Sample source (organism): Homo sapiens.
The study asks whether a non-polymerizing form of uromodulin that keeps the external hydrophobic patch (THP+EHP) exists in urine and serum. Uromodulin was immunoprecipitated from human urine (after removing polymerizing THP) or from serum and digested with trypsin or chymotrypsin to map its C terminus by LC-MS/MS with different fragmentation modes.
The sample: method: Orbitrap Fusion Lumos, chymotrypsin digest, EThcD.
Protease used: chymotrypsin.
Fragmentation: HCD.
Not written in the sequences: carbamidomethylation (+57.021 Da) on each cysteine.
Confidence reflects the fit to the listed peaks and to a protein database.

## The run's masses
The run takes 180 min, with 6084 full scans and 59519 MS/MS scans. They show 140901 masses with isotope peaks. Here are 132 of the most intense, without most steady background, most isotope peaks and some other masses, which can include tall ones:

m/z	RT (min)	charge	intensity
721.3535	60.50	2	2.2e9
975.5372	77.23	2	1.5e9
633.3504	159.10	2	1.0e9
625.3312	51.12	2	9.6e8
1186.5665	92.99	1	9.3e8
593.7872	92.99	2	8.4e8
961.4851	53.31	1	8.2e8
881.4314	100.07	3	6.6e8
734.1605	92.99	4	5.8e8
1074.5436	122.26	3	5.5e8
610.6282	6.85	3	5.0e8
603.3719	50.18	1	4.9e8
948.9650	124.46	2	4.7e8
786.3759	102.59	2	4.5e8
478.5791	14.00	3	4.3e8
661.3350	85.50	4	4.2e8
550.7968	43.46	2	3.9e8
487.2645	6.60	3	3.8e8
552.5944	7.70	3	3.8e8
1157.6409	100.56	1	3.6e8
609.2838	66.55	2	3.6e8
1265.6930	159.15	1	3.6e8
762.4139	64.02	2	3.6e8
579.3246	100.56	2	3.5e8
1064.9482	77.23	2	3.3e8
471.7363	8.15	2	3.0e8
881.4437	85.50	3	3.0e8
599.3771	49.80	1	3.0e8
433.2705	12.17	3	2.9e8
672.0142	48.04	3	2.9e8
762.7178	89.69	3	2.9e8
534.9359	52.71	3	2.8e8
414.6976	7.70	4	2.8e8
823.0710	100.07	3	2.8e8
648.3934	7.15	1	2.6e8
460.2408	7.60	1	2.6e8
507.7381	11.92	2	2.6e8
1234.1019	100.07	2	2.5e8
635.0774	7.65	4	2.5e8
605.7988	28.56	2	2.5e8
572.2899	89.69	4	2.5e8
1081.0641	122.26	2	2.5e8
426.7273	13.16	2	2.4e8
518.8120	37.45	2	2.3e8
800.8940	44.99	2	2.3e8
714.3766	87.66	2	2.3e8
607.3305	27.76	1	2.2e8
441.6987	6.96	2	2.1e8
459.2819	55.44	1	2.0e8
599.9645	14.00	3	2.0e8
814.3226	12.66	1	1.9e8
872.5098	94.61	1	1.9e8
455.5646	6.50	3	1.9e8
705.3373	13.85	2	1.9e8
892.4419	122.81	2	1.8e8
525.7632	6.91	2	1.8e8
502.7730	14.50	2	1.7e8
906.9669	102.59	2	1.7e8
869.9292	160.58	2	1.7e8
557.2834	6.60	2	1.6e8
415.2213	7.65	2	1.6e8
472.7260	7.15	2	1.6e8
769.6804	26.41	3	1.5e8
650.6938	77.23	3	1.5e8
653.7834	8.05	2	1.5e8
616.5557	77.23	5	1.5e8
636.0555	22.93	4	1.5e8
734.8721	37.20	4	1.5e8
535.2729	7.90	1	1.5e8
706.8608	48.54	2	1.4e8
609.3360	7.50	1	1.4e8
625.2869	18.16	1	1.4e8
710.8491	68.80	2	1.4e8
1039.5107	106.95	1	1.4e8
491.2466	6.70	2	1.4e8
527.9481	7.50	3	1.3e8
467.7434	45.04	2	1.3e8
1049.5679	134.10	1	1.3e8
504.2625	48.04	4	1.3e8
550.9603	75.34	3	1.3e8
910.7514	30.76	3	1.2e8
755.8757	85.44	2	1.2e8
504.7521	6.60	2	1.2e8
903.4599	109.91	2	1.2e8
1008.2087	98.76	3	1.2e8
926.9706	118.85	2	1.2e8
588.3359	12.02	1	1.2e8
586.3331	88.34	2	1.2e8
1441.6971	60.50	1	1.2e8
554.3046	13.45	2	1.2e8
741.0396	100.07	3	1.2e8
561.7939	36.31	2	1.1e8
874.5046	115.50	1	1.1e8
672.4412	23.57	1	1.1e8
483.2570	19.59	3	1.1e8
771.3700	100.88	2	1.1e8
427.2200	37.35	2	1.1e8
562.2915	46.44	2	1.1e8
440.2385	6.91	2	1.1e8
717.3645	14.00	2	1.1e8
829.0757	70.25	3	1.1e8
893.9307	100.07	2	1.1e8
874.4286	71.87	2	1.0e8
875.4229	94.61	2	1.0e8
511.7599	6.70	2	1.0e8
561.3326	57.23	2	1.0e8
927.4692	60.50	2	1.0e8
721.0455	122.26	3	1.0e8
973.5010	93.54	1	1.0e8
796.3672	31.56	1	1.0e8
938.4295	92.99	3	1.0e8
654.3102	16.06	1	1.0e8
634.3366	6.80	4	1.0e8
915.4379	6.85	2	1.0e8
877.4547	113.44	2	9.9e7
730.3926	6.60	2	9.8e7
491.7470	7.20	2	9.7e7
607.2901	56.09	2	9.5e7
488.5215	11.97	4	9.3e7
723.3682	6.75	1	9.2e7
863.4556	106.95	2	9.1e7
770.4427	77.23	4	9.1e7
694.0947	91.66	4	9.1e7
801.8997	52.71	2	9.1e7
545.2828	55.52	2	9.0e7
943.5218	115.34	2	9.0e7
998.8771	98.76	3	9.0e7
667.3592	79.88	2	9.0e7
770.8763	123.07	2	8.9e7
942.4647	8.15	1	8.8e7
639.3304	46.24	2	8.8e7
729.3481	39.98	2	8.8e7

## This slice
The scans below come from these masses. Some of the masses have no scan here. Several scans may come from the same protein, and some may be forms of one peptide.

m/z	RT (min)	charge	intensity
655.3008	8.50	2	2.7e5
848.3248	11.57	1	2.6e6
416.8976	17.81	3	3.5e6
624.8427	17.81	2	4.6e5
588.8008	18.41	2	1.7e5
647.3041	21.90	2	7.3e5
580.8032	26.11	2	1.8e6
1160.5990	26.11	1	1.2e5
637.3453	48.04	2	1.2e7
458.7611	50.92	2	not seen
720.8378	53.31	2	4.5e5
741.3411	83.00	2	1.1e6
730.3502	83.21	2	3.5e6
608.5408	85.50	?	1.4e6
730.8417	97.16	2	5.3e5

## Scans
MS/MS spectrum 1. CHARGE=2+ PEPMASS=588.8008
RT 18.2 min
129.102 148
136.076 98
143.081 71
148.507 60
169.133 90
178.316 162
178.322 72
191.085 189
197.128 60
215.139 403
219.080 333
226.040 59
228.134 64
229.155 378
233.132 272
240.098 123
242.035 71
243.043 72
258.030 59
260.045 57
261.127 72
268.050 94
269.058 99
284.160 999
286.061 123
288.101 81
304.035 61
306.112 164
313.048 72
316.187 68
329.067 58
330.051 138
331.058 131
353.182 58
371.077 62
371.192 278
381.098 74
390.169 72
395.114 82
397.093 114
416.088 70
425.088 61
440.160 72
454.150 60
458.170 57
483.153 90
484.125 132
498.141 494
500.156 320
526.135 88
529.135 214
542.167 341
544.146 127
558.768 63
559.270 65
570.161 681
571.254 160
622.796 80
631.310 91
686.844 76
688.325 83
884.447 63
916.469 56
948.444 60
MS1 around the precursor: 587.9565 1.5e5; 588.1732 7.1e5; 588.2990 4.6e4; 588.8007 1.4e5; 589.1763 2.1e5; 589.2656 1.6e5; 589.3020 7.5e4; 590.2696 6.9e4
Peptide call: M[+15.9949]IEQNTKSPL
Match confidence: good, 90%
Assigned peaks:
129.102 148 (none)
136.076 98 (none)
143.081 71 (none)
148.507 60 (none)
169.133 90 (none)
178.316 162 (none)
178.322 72 (none)
191.085 189 (none)
197.128 60 (b2-CH4SO)
215.139 403 (none)
219.080 333 (none)
226.040 59 (none)
228.134 64 (none)
229.155 378 (y2)
233.132 272 (a2)
240.098 123 (none)
242.035 71 (none)
243.043 72 (none)
258.030 59 (none)
260.045 57 (none)
261.127 72 (b2)
268.050 94 (none)
269.058 99 (none)
284.160 999 (none)
286.061 123 (none)
288.101 81 (none)
304.035 61 (none)
306.112 164 (none)
313.048 72 (none)
316.187 68 (y3)
329.067 58 (none)
330.051 138 (none)
331.058 131 (none)
353.182 58 (none)
371.077 62 (none)
371.192 278 (none)
381.098 74 (none)
390.169 72 (b3)
395.114 82 (none)
397.093 114 (none)
416.088 70 (none)
425.088 61 (none)
440.160 72 (none)
454.150 60 (none)
458.170 57 (none)
483.153 90 (none)
484.125 132 (none)
498.141 494 (none)
500.156 320 (none)
526.135 88 (none)
529.135 214 (none)
542.167 341 (none)
544.146 127 (none)
558.768 63 (none)
559.270 65 (none)
570.161 681 (none)
571.254 160 (none)
622.796 80 (none)
631.310 91 (none)
686.844 76 (none)
688.325 83 (none)
884.447 63 (b8-CH4SO)
916.469 56 (y8)
948.444 60 (b8)

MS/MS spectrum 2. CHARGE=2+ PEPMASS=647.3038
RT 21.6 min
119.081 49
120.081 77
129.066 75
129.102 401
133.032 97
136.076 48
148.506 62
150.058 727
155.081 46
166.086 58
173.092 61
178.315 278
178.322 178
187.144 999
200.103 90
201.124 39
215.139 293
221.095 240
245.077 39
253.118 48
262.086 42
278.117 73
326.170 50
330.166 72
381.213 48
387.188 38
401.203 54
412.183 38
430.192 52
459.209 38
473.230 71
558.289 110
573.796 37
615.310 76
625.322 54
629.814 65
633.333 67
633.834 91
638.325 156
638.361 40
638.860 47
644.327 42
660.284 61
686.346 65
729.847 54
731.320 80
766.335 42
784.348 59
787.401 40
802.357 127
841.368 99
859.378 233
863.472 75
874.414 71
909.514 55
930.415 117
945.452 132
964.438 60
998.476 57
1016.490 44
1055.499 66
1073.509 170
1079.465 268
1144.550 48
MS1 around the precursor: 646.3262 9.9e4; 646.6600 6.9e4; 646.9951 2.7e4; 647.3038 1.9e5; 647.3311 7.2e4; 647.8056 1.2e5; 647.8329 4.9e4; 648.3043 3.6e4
Peptide call: TIDEKGTEAAGAM
Match confidence: firm, 99%
Assigned peaks:
119.081 49 (none)
120.081 77 (none)
129.066 75 (internal-AG)
129.102 401 (none)
133.032 97 (none)
136.076 48 (none)
148.506 62 (none)
150.058 727 (y1)
155.081 46 (none)
166.086 58 (none)
173.092 61 (none)
178.315 278 (none)
178.322 178 (none)
187.144 999 (a2)
200.103 90 (internal-AAG)
201.124 39 (none)
215.139 293 (b2)
221.095 240 (y2)
245.077 39 (internal-DE)
253.118 48 (none)
262.086 42 (none)
278.117 73 (y3)
326.170 50 (none)
330.166 72 (b3)
381.213 48 (none)
387.188 38 (none)
401.203 54 (none)
412.183 38 (none)
430.192 52 (internal-DEKG)
459.209 38 (b4)
473.230 71 (b9++)
558.289 110 (none)
573.796 37 (none)
615.310 76 (none)
625.322 54 (none)
629.814 65 (none)
633.333 67 (none)
633.834 91 (none)
638.325 156 (none)
638.361 40 (none)
638.860 47 (none)
644.327 42 (b6)
660.284 61 (none)
686.346 65 (none)
729.847 54 (none)
731.320 80 (none)
766.335 42 (none)
784.348 59 (none)
787.401 40 (none)
802.357 127 (none)
841.368 99 (none)
859.378 233 (none)
863.472 75 (none)
874.414 71 (b8)
909.514 55 (none)
930.415 117 (none)
945.452 132 (b9)
964.438 60 (y10)
998.476 57 (b10-H2O)
1016.490 44 (b10)
1055.499 66 (b11-H2O)
1073.509 170 (b11)
1079.465 268 (y11)
1144.550 48 (b12)

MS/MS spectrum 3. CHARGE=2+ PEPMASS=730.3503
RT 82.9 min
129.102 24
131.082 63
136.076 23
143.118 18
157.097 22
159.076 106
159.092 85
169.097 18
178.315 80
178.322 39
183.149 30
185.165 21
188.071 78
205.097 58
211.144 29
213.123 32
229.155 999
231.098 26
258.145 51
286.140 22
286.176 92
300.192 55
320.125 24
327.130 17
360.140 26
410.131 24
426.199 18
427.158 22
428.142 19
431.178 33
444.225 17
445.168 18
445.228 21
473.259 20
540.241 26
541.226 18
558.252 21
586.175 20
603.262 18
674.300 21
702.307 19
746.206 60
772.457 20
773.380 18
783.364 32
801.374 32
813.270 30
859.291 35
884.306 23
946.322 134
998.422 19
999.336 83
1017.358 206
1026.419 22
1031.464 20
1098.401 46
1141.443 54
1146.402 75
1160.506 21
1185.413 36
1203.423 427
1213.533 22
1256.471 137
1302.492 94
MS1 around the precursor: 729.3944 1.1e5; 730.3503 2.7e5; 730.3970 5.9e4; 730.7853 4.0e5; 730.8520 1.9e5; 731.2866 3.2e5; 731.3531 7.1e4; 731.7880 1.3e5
Peptide call: SNGADLSGVTEEAPL
Match confidence: firm, 99%
Assigned peaks:
129.102 24 (none)
131.082 63 (none)
136.076 23 (none)
143.118 18 (none)
157.097 22 (none)
159.076 106 (none)
159.092 85 (none)
169.097 18 (none)
178.315 80 (none)
178.322 39 (none)
183.149 30 (none)
185.165 21 (none)
188.071 78 (none)
205.097 58 (none)
211.144 29 (y2-H2O)
213.123 32 (none)
229.155 999 (y2)
231.098 26 (none)
258.145 51 (internal-LSG)
286.140 22 (none)
286.176 92 (none)
300.192 55 (y3)
320.125 24 (none)
327.130 17 (none)
360.140 26 (internal-TEE)
410.131 24 (none)
426.199 18 (none)
427.158 22 (b5-H2O)
428.142 19 (b5-NH3)
431.178 33 (internal-TEEA)
444.225 17 (none)
445.168 18 (b5)
445.228 21 (none)
473.259 20 (none)
540.241 26 (b6-H2O)
541.226 18 (b6-NH3)
558.252 21 (b6)
586.175 20 (none)
603.262 18 (none)
674.300 21 (none)
702.307 19 (b8)
746.206 60 (none)
772.457 20 (none)
773.380 18 (a9)
783.364 32 (b9-H2O)
801.374 32 (b9)
813.270 30 (none)
859.291 35 (none)
884.306 23 (none)
946.322 134 (none)
998.422 19 (none)
999.336 83 (none)
1017.358 206 (none)
1026.419 22 (none)
1031.464 20 (b11)
1098.401 46 (none)
1141.443 54 (none)
1146.402 75 (none)
1160.506 21 (b12)
1185.413 36 (none)
1203.423 427 (none)
1213.533 22 (b13-H2O)
1256.471 137 (none)
1302.492 94 (none)

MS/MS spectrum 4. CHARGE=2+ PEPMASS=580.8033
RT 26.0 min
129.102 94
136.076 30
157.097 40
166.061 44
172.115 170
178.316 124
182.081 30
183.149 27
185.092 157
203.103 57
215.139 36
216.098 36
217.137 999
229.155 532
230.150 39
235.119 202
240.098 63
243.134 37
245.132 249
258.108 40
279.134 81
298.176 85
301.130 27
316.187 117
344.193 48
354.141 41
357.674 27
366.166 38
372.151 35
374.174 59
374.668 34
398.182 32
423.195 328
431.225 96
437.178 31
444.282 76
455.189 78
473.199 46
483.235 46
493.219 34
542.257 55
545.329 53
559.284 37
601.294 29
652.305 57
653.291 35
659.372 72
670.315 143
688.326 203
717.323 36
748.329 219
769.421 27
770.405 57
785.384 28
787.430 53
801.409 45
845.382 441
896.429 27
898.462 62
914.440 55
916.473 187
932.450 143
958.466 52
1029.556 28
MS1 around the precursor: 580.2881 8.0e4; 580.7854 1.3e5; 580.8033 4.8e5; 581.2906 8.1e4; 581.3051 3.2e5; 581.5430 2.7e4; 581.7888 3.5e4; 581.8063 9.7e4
Relative to scan 1, the neutral mass is about 15.99 Da lighter. Shared peaks include that scan's y2, y3 and y8. Shifted by that mass: scan 1's b2 to 245.132, b3 to 374.174, b8 to 932.450.
Peptide call: MIEQNTKSPL
Match confidence: firm, 99%
Assigned peaks:
129.102 94 (none)
136.076 30 (none)
157.097 40 (internal-SP-CO)
166.061 44 (none)
172.115 170 (none)
178.316 124 (none)
182.081 30 (none)
183.149 27 (none)
185.092 157 (internal-SP)
203.103 57 (none)
215.139 36 (internal-IE-CO)
216.098 36 (internal-NT)
217.137 999 (a2)
229.155 532 (y2)
230.150 39 (internal-TK)
235.119 202 (none)
240.098 63 (internal-EQ-H2O)
243.134 37 (internal-IE)
245.132 249 (b2)
258.108 40 (internal-EQ)
279.134 81 (none)
298.176 85 (y3-H2O)
301.130 27 (none)
316.187 117 (y3)
344.193 48 (internal-NTK)
354.141 41 (internal-EQN-H2O)
357.674 27 (none)
366.166 38 (none)
372.151 35 (internal-EQN)
374.174 59 (b3)
374.668 34 (none)
398.182 32 (none)
423.195 328 (none)
431.225 96 (internal-NTKS)
437.178 31 (none)
444.282 76 (y4)
455.189 78 (none)
473.199 46 (internal-EQNT)
483.235 46 (none)
493.219 34 (none)
542.257 55 (none)
545.329 53 (y5)
559.284 37 (none)
601.294 29 (none)
652.305 57 (none)
653.291 35 (none)
659.372 72 (y6)
670.315 143 (none)
688.326 203 (none)
717.323 36 (b6)
748.329 219 (none)
769.421 27 (y7-H2O)
770.405 57 (y7-NH3)
785.384 28 (none)
787.430 53 (y7)
801.409 45 (none)
845.382 441 (none)
896.429 27 (none)
898.462 62 (y8-H2O)
914.440 55 (b8-H2O)
916.473 187 (y8)
932.450 143 (b8)
958.466 52 (none)
1029.556 28 (y9)

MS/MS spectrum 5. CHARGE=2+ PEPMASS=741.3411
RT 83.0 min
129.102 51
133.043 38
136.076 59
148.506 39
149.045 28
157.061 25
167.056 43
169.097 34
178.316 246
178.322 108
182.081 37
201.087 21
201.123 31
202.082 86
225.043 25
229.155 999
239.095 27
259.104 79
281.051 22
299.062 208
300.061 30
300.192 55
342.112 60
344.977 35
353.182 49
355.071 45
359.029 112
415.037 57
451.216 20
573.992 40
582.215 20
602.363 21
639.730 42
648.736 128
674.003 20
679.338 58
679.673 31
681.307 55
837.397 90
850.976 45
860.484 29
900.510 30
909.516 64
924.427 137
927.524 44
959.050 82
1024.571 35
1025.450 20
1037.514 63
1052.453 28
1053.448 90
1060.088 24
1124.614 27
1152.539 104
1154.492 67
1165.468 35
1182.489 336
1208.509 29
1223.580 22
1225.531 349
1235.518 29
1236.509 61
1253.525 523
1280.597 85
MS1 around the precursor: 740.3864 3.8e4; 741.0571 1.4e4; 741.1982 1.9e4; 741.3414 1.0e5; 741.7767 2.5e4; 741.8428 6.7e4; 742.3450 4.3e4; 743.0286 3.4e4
Compared with scan 3, this peptide measures about 21.98 Da heavier. Shared peaks include that scan's y2 and y3. Moved by the same mass: scan 3's b12 to 1182.489.
Peptide call: SNGADLSGVTEEAPL plus a sodium ion in place of a proton (+21.982 Da), site not determined
Match confidence: good, 90%
Assigned peaks:
129.102 51 (none)
133.043 38 (none)
136.076 59 (none)
148.506 39 (none)
149.045 28 (none)
157.061 25 (none)
167.056 43 (none)
169.097 34 (internal-AP)
178.316 246 (none)
178.322 108 (none)
182.081 37 (none)
201.087 21 (none)
201.123 31 (internal-LS)
202.082 86 (b2)
225.043 25 (none)
229.155 999 (y2)
239.095 27 (none)
259.104 79 (b3)
281.051 22 (none)
299.062 208 (none)
300.061 30 (none)
300.192 55 (y3)
342.112 60 (none)
344.977 35 (none)
353.182 49 (none)
355.071 45 (none)
359.029 112 (none)
415.037 57 (none)
451.216 20 (y4)
573.992 40 (none)
582.215 20 (none)
602.363 21 (none)
639.730 42 (none)
648.736 128 (none)
674.003 20 (none)
679.338 58 (none)
679.673 31 (none)
681.307 55 (y6)
837.397 90 (y8)
850.976 45 (none)
860.484 29 (none)
900.510 30 (none)
909.516 64 (none)
924.427 137 (y9)
927.524 44 (none)
959.050 82 (none)
1024.571 35 (none)
1025.450 20 (none)
1037.514 63 (y10)
1052.453 28 (none)
1053.448 90 (none)
1060.088 24 (none)
1124.614 27 (none)
1152.539 104 (y11)
1154.492 67 (a12)
1165.468 35 (b12-NH3)
1182.489 336 (b12)
1208.509 29 (none)
1223.580 22 (y12)
1225.531 349 (a13)
1235.518 29 (b13-H2O)
1236.509 61 (b13-NH3)
1253.525 523 (b13)
1280.597 85 (y13)

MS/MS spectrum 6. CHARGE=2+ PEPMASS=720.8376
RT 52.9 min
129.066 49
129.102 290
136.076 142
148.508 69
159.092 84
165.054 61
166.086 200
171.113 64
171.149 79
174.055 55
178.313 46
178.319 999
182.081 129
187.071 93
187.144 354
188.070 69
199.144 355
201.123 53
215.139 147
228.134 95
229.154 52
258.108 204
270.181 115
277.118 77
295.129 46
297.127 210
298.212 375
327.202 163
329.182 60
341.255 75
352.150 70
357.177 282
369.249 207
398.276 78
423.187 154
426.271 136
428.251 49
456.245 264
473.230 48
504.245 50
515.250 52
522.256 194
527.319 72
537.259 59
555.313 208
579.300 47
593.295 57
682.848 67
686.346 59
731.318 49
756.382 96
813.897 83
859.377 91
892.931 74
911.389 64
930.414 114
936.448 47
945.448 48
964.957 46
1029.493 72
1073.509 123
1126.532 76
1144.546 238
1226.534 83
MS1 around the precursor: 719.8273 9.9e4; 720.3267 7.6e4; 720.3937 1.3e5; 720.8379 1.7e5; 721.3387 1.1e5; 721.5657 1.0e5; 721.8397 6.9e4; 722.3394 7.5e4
Against scan 2, the neutral mass is about 147.07 Da heavier. Shared peaks include scan 2's b2, b9, b9++, b11 and b12. Moved by the same mass: scan 2's y1 to 297.127 (y2 here), y11 to 1226.534 (y12 here).
Peptide call: TIDEKGTEAAGAMF
Match confidence: good, 90%
Assigned peaks:
129.066 49 (none)
129.102 290 (none)
136.076 142 (none)
148.508 69 (none)
159.092 84 (none)
165.054 61 (none)
166.086 200 (y1)
171.113 64 (none)
171.149 79 (none)
174.055 55 (none)
178.313 46 (none)
178.319 999 (none)
182.081 129 (none)
187.071 93 (none)
187.144 354 (a2)
188.070 69 (none)
199.144 355 (none)
201.123 53 (none)
215.139 147 (b2)
228.134 95 (none)
229.154 52 (none)
258.108 204 (none)
270.181 115 (none)
277.118 77 (none)
295.129 46 (none)
297.127 210 (y2)
298.212 375 (none)
327.202 163 (none)
329.182 60 (none)
341.255 75 (none)
352.150 70 (none)
357.177 282 (none)
369.249 207 (none)
398.276 78 (none)
423.187 154 (none)
426.271 136 (none)
428.251 49 (none)
456.245 264 (none)
473.230 48 (b9++)
504.245 50 (none)
515.250 52 (none)
522.256 194 (none)
527.319 72 (none)
537.259 59 (b11++)
555.313 208 (none)
579.300 47 (none)
593.295 57 (none)
682.848 67 (none)
686.346 59 (none)
731.318 49 (none)
756.382 96 (none)
813.897 83 (none)
859.377 91 (none)
892.931 74 (none)
911.389 64 (none)
930.414 114 (none)
936.448 47 (none)
945.448 48 (b9)
964.957 46 (none)
1029.493 72 (none)
1073.509 123 (b11)
1126.532 76 (b12-H2O)
1144.546 238 (b12)
1226.534 83 (y12)

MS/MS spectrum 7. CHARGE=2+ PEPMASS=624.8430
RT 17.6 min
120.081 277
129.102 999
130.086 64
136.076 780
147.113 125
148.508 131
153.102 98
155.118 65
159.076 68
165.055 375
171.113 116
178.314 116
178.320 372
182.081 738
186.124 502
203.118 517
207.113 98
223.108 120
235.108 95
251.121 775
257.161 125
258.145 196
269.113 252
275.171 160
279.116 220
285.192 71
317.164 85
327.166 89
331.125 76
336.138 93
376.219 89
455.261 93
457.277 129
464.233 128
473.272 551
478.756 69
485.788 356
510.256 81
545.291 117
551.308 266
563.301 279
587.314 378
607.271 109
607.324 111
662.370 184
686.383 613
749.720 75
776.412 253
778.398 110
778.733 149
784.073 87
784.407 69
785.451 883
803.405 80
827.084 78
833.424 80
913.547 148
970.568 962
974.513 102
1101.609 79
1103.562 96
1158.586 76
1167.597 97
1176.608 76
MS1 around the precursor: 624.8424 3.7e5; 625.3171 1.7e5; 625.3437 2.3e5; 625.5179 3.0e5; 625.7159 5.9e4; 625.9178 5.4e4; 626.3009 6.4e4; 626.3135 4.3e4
Peptide call: FMGKVVNPTQK
Match confidence: firm, 99%
Assigned peaks:
120.081 277 (F immonium)
129.102 999 (y1-H2O)
130.086 64 (y1-NH3)
136.076 780 (none)
147.113 125 (y1)
148.508 131 (none)
153.102 98 (none)
155.118 65 (none)
159.076 68 (none)
165.055 375 (none)
171.113 116 (none)
178.314 116 (none)
178.320 372 (none)
182.081 738 (none)
186.124 502 (internal-GK)
203.118 517 (none)
207.113 98 (none)
223.108 120 (none)
235.108 95 (none)
251.121 775 (a2)
257.161 125 (y2-H2O)
258.145 196 (y2-NH3)
269.113 252 (none)
275.171 160 (y2)
279.116 220 (b2)
285.192 71 (internal-GKV)
317.164 85 (internal-MGK)
327.166 89 (internal-PTQ)
331.125 76 (none)
336.138 93 (b3)
376.219 89 (y3)
455.261 93 (y4-H2O)
457.277 129 (y8++)
464.233 128 (b4)
473.272 551 (y4)
478.756 69 (b9-H2O++)
485.788 356 (y9++)
510.256 81 (none)
545.291 117 (b5-H2O)
551.308 266 (y10++)
563.301 279 (b5)
587.314 378 (y5)
607.271 109 (none)
607.324 111 (none)
662.370 184 (b6)
686.383 613 (y6)
749.720 75 (none)
776.412 253 (b7)
778.398 110 (none)
778.733 149 (none)
784.073 87 (none)
784.407 69 (none)
785.451 883 (y7)
803.405 80 (none)
827.084 78 (none)
833.424 80 (none)
913.547 148 (y8)
970.568 962 (y9)
974.513 102 (b9)
1101.609 79 (y10)
1103.562 96 (none)
1158.586 76 (none)
1167.597 97 (none)
1176.608 76 (none)

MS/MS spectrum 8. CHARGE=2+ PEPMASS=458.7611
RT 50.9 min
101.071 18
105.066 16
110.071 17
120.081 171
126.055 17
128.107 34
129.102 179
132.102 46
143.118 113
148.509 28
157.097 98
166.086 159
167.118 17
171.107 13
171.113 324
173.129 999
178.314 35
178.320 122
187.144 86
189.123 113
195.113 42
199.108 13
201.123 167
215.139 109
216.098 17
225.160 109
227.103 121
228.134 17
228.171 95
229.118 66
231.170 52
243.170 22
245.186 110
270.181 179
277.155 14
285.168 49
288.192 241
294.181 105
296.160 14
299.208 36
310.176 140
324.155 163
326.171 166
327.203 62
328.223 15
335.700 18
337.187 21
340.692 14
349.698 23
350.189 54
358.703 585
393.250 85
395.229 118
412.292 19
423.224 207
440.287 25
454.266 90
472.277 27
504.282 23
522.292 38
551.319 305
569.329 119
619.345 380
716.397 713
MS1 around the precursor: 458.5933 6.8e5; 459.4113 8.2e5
Peptide call: SIPPEVKF
Match confidence: firm, 99%
Assigned peaks:
101.071 18 (none)
105.066 16 (none)
110.071 17 (none)
120.081 171 (F immonium)
126.055 17 (none)
128.107 34 (none)
129.102 179 (none)
132.102 46 (none)
143.118 113 (none)
148.509 28 (none)
157.097 98 (none)
166.086 159 (y1)
167.118 17 (internal-PP-CO)
171.107 13 (none)
171.113 324 (none)
173.129 999 (a2)
178.314 35 (none)
178.320 122 (none)
187.144 86 (none)
189.123 113 (none)
195.113 42 (internal-PP)
199.108 13 (internal-PE-CO)
201.123 167 (b2)
215.139 109 (none)
216.098 17 (none)
225.160 109 (none)
227.103 121 (internal-PE)
228.134 17 (none)
228.171 95 (internal-VK)
229.118 66 (internal-EV)
231.170 52 (none)
243.170 22 (none)
245.186 110 (none)
270.181 179 (a3)
277.155 14 (y2-NH3)
285.168 49 (none)
288.192 241 (none)
294.181 105 (y2)
296.160 14 (none)
299.208 36 (none)
310.176 140 (y5++)
324.155 163 (internal-PPE)
326.171 166 (internal-PEV)
327.203 62 (none)
328.223 15 (none)
335.700 18 (none)
337.187 21 (none)
340.692 14 (none)
349.698 23 (y6-H2O++)
350.189 54 (y6-NH3++)
358.703 585 (y6++)
393.250 85 (y3)
395.229 118 (b4)
412.292 19 (none)
423.224 207 (internal-PPEV)
440.287 25 (none)
454.266 90 (internal-PEVK)
472.277 27 (none)
504.282 23 (y4-H2O)
522.292 38 (y4)
551.319 305 (internal-PPEVK)
569.329 119 (none)
619.345 380 (y5)
716.397 713 (y6)

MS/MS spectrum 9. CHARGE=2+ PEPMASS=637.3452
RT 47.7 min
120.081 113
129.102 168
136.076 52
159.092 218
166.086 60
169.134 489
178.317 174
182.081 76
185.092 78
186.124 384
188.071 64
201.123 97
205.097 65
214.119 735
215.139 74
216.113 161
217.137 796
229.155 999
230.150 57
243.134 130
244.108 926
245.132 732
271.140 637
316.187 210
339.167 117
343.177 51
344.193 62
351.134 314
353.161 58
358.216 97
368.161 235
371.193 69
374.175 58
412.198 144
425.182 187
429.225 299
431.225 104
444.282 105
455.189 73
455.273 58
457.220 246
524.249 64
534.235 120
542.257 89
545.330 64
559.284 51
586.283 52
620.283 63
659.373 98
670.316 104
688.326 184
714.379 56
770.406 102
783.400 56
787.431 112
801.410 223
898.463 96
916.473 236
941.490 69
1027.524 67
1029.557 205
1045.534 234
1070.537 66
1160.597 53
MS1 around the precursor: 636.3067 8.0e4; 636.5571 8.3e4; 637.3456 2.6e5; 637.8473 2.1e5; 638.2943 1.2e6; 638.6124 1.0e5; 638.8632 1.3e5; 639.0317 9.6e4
Against scan 4, this peptide measures about 113.08 Da heavier. Recurring here: scan 4's y2, y3, y4, y5, y6, y7, y8 and y9. Shifted by that mass: scan 4's b2 to 358.216 (b3 here), b8 to 1045.534 (b9 here).
Peptide call: LMIEQNTKSPL
Match confidence: firm, 99%
Assigned peaks:
120.081 113 (none)
129.102 168 (none)
136.076 52 (none)
159.092 218 (none)
166.086 60 (none)
169.134 489 (none)
178.317 174 (none)
182.081 76 (none)
185.092 78 (none)
186.124 384 (none)
188.071 64 (none)
201.123 97 (none)
205.097 65 (none)
214.119 735 (none)
215.139 74 (none)
216.113 161 (none)
217.137 796 (a2)
229.155 999 (y2)
230.150 57 (none)
243.134 130 (none)
244.108 926 (none)
245.132 732 (b2)
271.140 637 (none)
316.187 210 (y3)
339.167 117 (none)
343.177 51 (none)
344.193 62 (internal-NTK)
351.134 314 (none)
353.161 58 (none)
358.216 97 (b3)
368.161 235 (none)
371.193 69 (internal-IEQ)
374.175 58 (internal-MIE)
412.198 144 (none)
425.182 187 (none)
429.225 299 (none)
431.225 104 (internal-NTKS)
444.282 105 (y4)
455.189 73 (none)
455.273 58 (none)
457.220 246 (none)
524.249 64 (none)
534.235 120 (none)
542.257 89 (none)
545.330 64 (y5)
559.284 51 (none)
586.283 52 (none)
620.283 63 (none)
659.373 98 (y6)
670.316 104 (none)
688.326 184 (none)
714.379 56 (none)
770.406 102 (y7-NH3)
783.400 56 (none)
787.431 112 (y7)
801.410 223 (none)
898.463 96 (y8-H2O)
916.473 236 (y8)
941.490 69 (none)
1027.524 67 (b9-H2O)
1029.557 205 (y9)
1045.534 234 (b9)
1070.537 66 (none)
1160.597 53 (y10)

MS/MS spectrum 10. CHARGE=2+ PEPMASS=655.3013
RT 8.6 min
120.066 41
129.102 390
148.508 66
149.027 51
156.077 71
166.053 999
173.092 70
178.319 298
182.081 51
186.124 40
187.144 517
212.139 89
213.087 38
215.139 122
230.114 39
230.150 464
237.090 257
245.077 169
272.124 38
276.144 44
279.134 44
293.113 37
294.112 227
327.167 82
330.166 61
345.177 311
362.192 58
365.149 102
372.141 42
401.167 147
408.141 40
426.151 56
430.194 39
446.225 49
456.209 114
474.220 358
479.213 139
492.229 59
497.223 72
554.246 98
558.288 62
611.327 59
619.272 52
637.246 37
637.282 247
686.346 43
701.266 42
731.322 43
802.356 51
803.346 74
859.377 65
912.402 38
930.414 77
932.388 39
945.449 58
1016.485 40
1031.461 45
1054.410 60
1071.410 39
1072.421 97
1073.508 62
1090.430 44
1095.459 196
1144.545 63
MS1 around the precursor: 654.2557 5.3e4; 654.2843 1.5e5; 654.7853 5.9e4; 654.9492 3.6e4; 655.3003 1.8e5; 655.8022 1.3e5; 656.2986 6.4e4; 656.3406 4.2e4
Compared with scan 2, this peptide measures about 15.99 Da heavier. Shared peaks include scan 2's b2, b3, b9, b10, b11 and b12. Moved by the same mass: that scan's y1 to 166.053, y2 to 237.090, y3 to 294.112, y11 to 1095.459.
Peptide call: TIDEKGTEAAGAM[+15.9949]
Match confidence: firm, 99%
Assigned peaks:
120.066 41 (none)
129.102 390 (none)
148.508 66 (none)
149.027 51 (none)
156.077 71 (none)
166.053 999 (y1)
173.092 70 (y2-CH4SO)
178.319 298 (none)
182.081 51 (none)
186.124 40 (none)
187.144 517 (a2)
212.139 89 (none)
213.087 38 (none)
215.139 122 (b2)
230.114 39 (y3-CH4SO)
230.150 464 (none)
237.090 257 (y2)
245.077 169 (none)
272.124 38 (internal-EAA)
276.144 44 (none)
279.134 44 (none)
293.113 37 (none)
294.112 227 (y3)
327.167 82 (none)
330.166 61 (b3)
345.177 311 (none)
362.192 58 (none)
365.149 102 (y4)
372.141 42 (none)
401.167 147 (none)
408.141 40 (none)
426.151 56 (none)
430.194 39 (internal-DEKG)
446.225 49 (none)
456.209 114 (none)
474.220 358 (none)
479.213 139 (none)
492.229 59 (none)
497.223 72 (none)
554.246 98 (none)
558.288 62 (none)
611.327 59 (none)
619.272 52 (none)
637.246 37 (none)
637.282 247 (none)
686.346 43 (none)
701.266 42 (none)
731.322 43 (none)
802.356 51 (none)
803.346 74 (none)
859.377 65 (none)
912.402 38 (none)
930.414 77 (none)
932.388 39 (none)
945.449 58 (b9)
1016.485 40 (b10)
1031.461 45 (y11-CH4SO)
1054.410 60 (none)
1071.410 39 (none)
1072.421 97 (none)
1073.508 62 (b11)
1090.430 44 (none)
1095.459 196 (y11)
1144.545 63 (b12)

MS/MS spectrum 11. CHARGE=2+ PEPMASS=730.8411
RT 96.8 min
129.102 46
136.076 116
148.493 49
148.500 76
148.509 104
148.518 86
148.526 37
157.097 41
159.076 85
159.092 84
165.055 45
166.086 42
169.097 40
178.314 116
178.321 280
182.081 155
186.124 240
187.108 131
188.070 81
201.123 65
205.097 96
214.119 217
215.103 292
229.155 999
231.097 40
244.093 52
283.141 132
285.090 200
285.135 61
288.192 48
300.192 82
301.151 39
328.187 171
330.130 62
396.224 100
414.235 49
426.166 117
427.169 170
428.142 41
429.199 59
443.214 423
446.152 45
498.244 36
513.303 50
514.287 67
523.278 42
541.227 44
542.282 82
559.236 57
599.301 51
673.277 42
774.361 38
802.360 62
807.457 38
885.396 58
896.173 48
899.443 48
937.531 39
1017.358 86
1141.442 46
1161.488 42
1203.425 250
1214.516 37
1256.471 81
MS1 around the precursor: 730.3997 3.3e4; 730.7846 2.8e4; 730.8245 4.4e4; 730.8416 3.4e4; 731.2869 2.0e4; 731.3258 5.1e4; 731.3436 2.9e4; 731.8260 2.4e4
Relative to scan 3, the neutral mass is about 0.98 Da heavier. Shared peaks include that scan's y2 and y3. Shifted by that mass: scan 3's b5 to 446.152, b6 to 559.236, b9 to 802.360, b12 to 1161.488.
Peptide call: SN[+0.9840]GADLSGVTEEAPL
Match confidence: good, 85%
Assigned peaks:
129.102 46 (none)
136.076 116 (none)
148.493 49 (none)
148.500 76 (none)
148.509 104 (none)
148.518 86 (none)
148.526 37 (none)
157.097 41 (none)
159.076 85 (none)
159.092 84 (none)
165.055 45 (none)
166.086 42 (none)
169.097 40 (none)
178.314 116 (none)
178.321 280 (none)
182.081 155 (none)
186.124 240 (none)
187.108 131 (none)
188.070 81 (none)
201.123 65 (none)
205.097 96 (none)
214.119 217 (none)
215.103 292 (none)
229.155 999 (y2)
231.097 40 (none)
244.093 52 (internal-N[+0.9840]GA)
283.141 132 (none)
285.090 200 (none)
285.135 61 (none)
288.192 48 (none)
300.192 82 (y3)
301.151 39 (none)
328.187 171 (none)
330.130 62 (internal-EEA)
396.224 100 (none)
414.235 49 (none)
426.166 117 (none)
427.169 170 (none)
428.142 41 (b5-H2O)
429.199 59 (none)
443.214 423 (none)
446.152 45 (b5)
498.244 36 (none)
513.303 50 (none)
514.287 67 (none)
523.278 42 (none)
541.227 44 (b6-H2O)
542.282 82 (none)
559.236 57 (b6)
599.301 51 (none)
673.277 42 (none)
774.361 38 (a9)
802.360 62 (b9)
807.457 38 (none)
885.396 58 (b10-H2O)
896.173 48 (none)
899.443 48 (none)
937.531 39 (none)
1017.358 86 (none)
1141.442 46 (none)
1161.488 42 (b12)
1203.425 250 (none)
1214.516 37 (b13-H2O)
1256.471 81 (none)

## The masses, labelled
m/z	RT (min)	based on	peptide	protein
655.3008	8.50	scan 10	TIDEKGTEAAGAM[+15.9949]	SERPINA1
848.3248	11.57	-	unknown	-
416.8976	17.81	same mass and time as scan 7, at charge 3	FMGKVVNPTQK	SERPINA1
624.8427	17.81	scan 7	FMGKVVNPTQK	SERPINA1
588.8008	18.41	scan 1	M[+15.9949]IEQNTKSPL	SERPINA1
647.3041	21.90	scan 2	TIDEKGTEAAGAM	SERPINA1
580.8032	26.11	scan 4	MIEQNTKSPL	SERPINA1
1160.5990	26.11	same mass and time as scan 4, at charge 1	MIEQNTKSPL	SERPINA1
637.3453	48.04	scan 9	LMIEQNTKSPL	SERPINA1
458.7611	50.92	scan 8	SIPPEVKF	SERPINA1
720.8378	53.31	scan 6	TIDEKGTEAAGAMF	SERPINA1
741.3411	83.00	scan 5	SNGADLSGVTEEAPL with a sodium ion in place of a proton (+21.982 Da); the site is not settled	SERPINA1
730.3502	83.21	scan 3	SNGADLSGVTEEAPL	SERPINA1
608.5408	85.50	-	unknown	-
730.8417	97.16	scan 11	SN[+0.9840]GADLSGVTEEAPL	SERPINA1

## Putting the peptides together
- Scans 1, 2, 3, 4, 5, 6, 7, 8, 9, 10 and 11: 7 peptides of Alpha-1-antitrypsin (SERPINA1, P01009). These scans cover residues 337-351, 363-376, 383-390 and 397-418 of its 418 residues.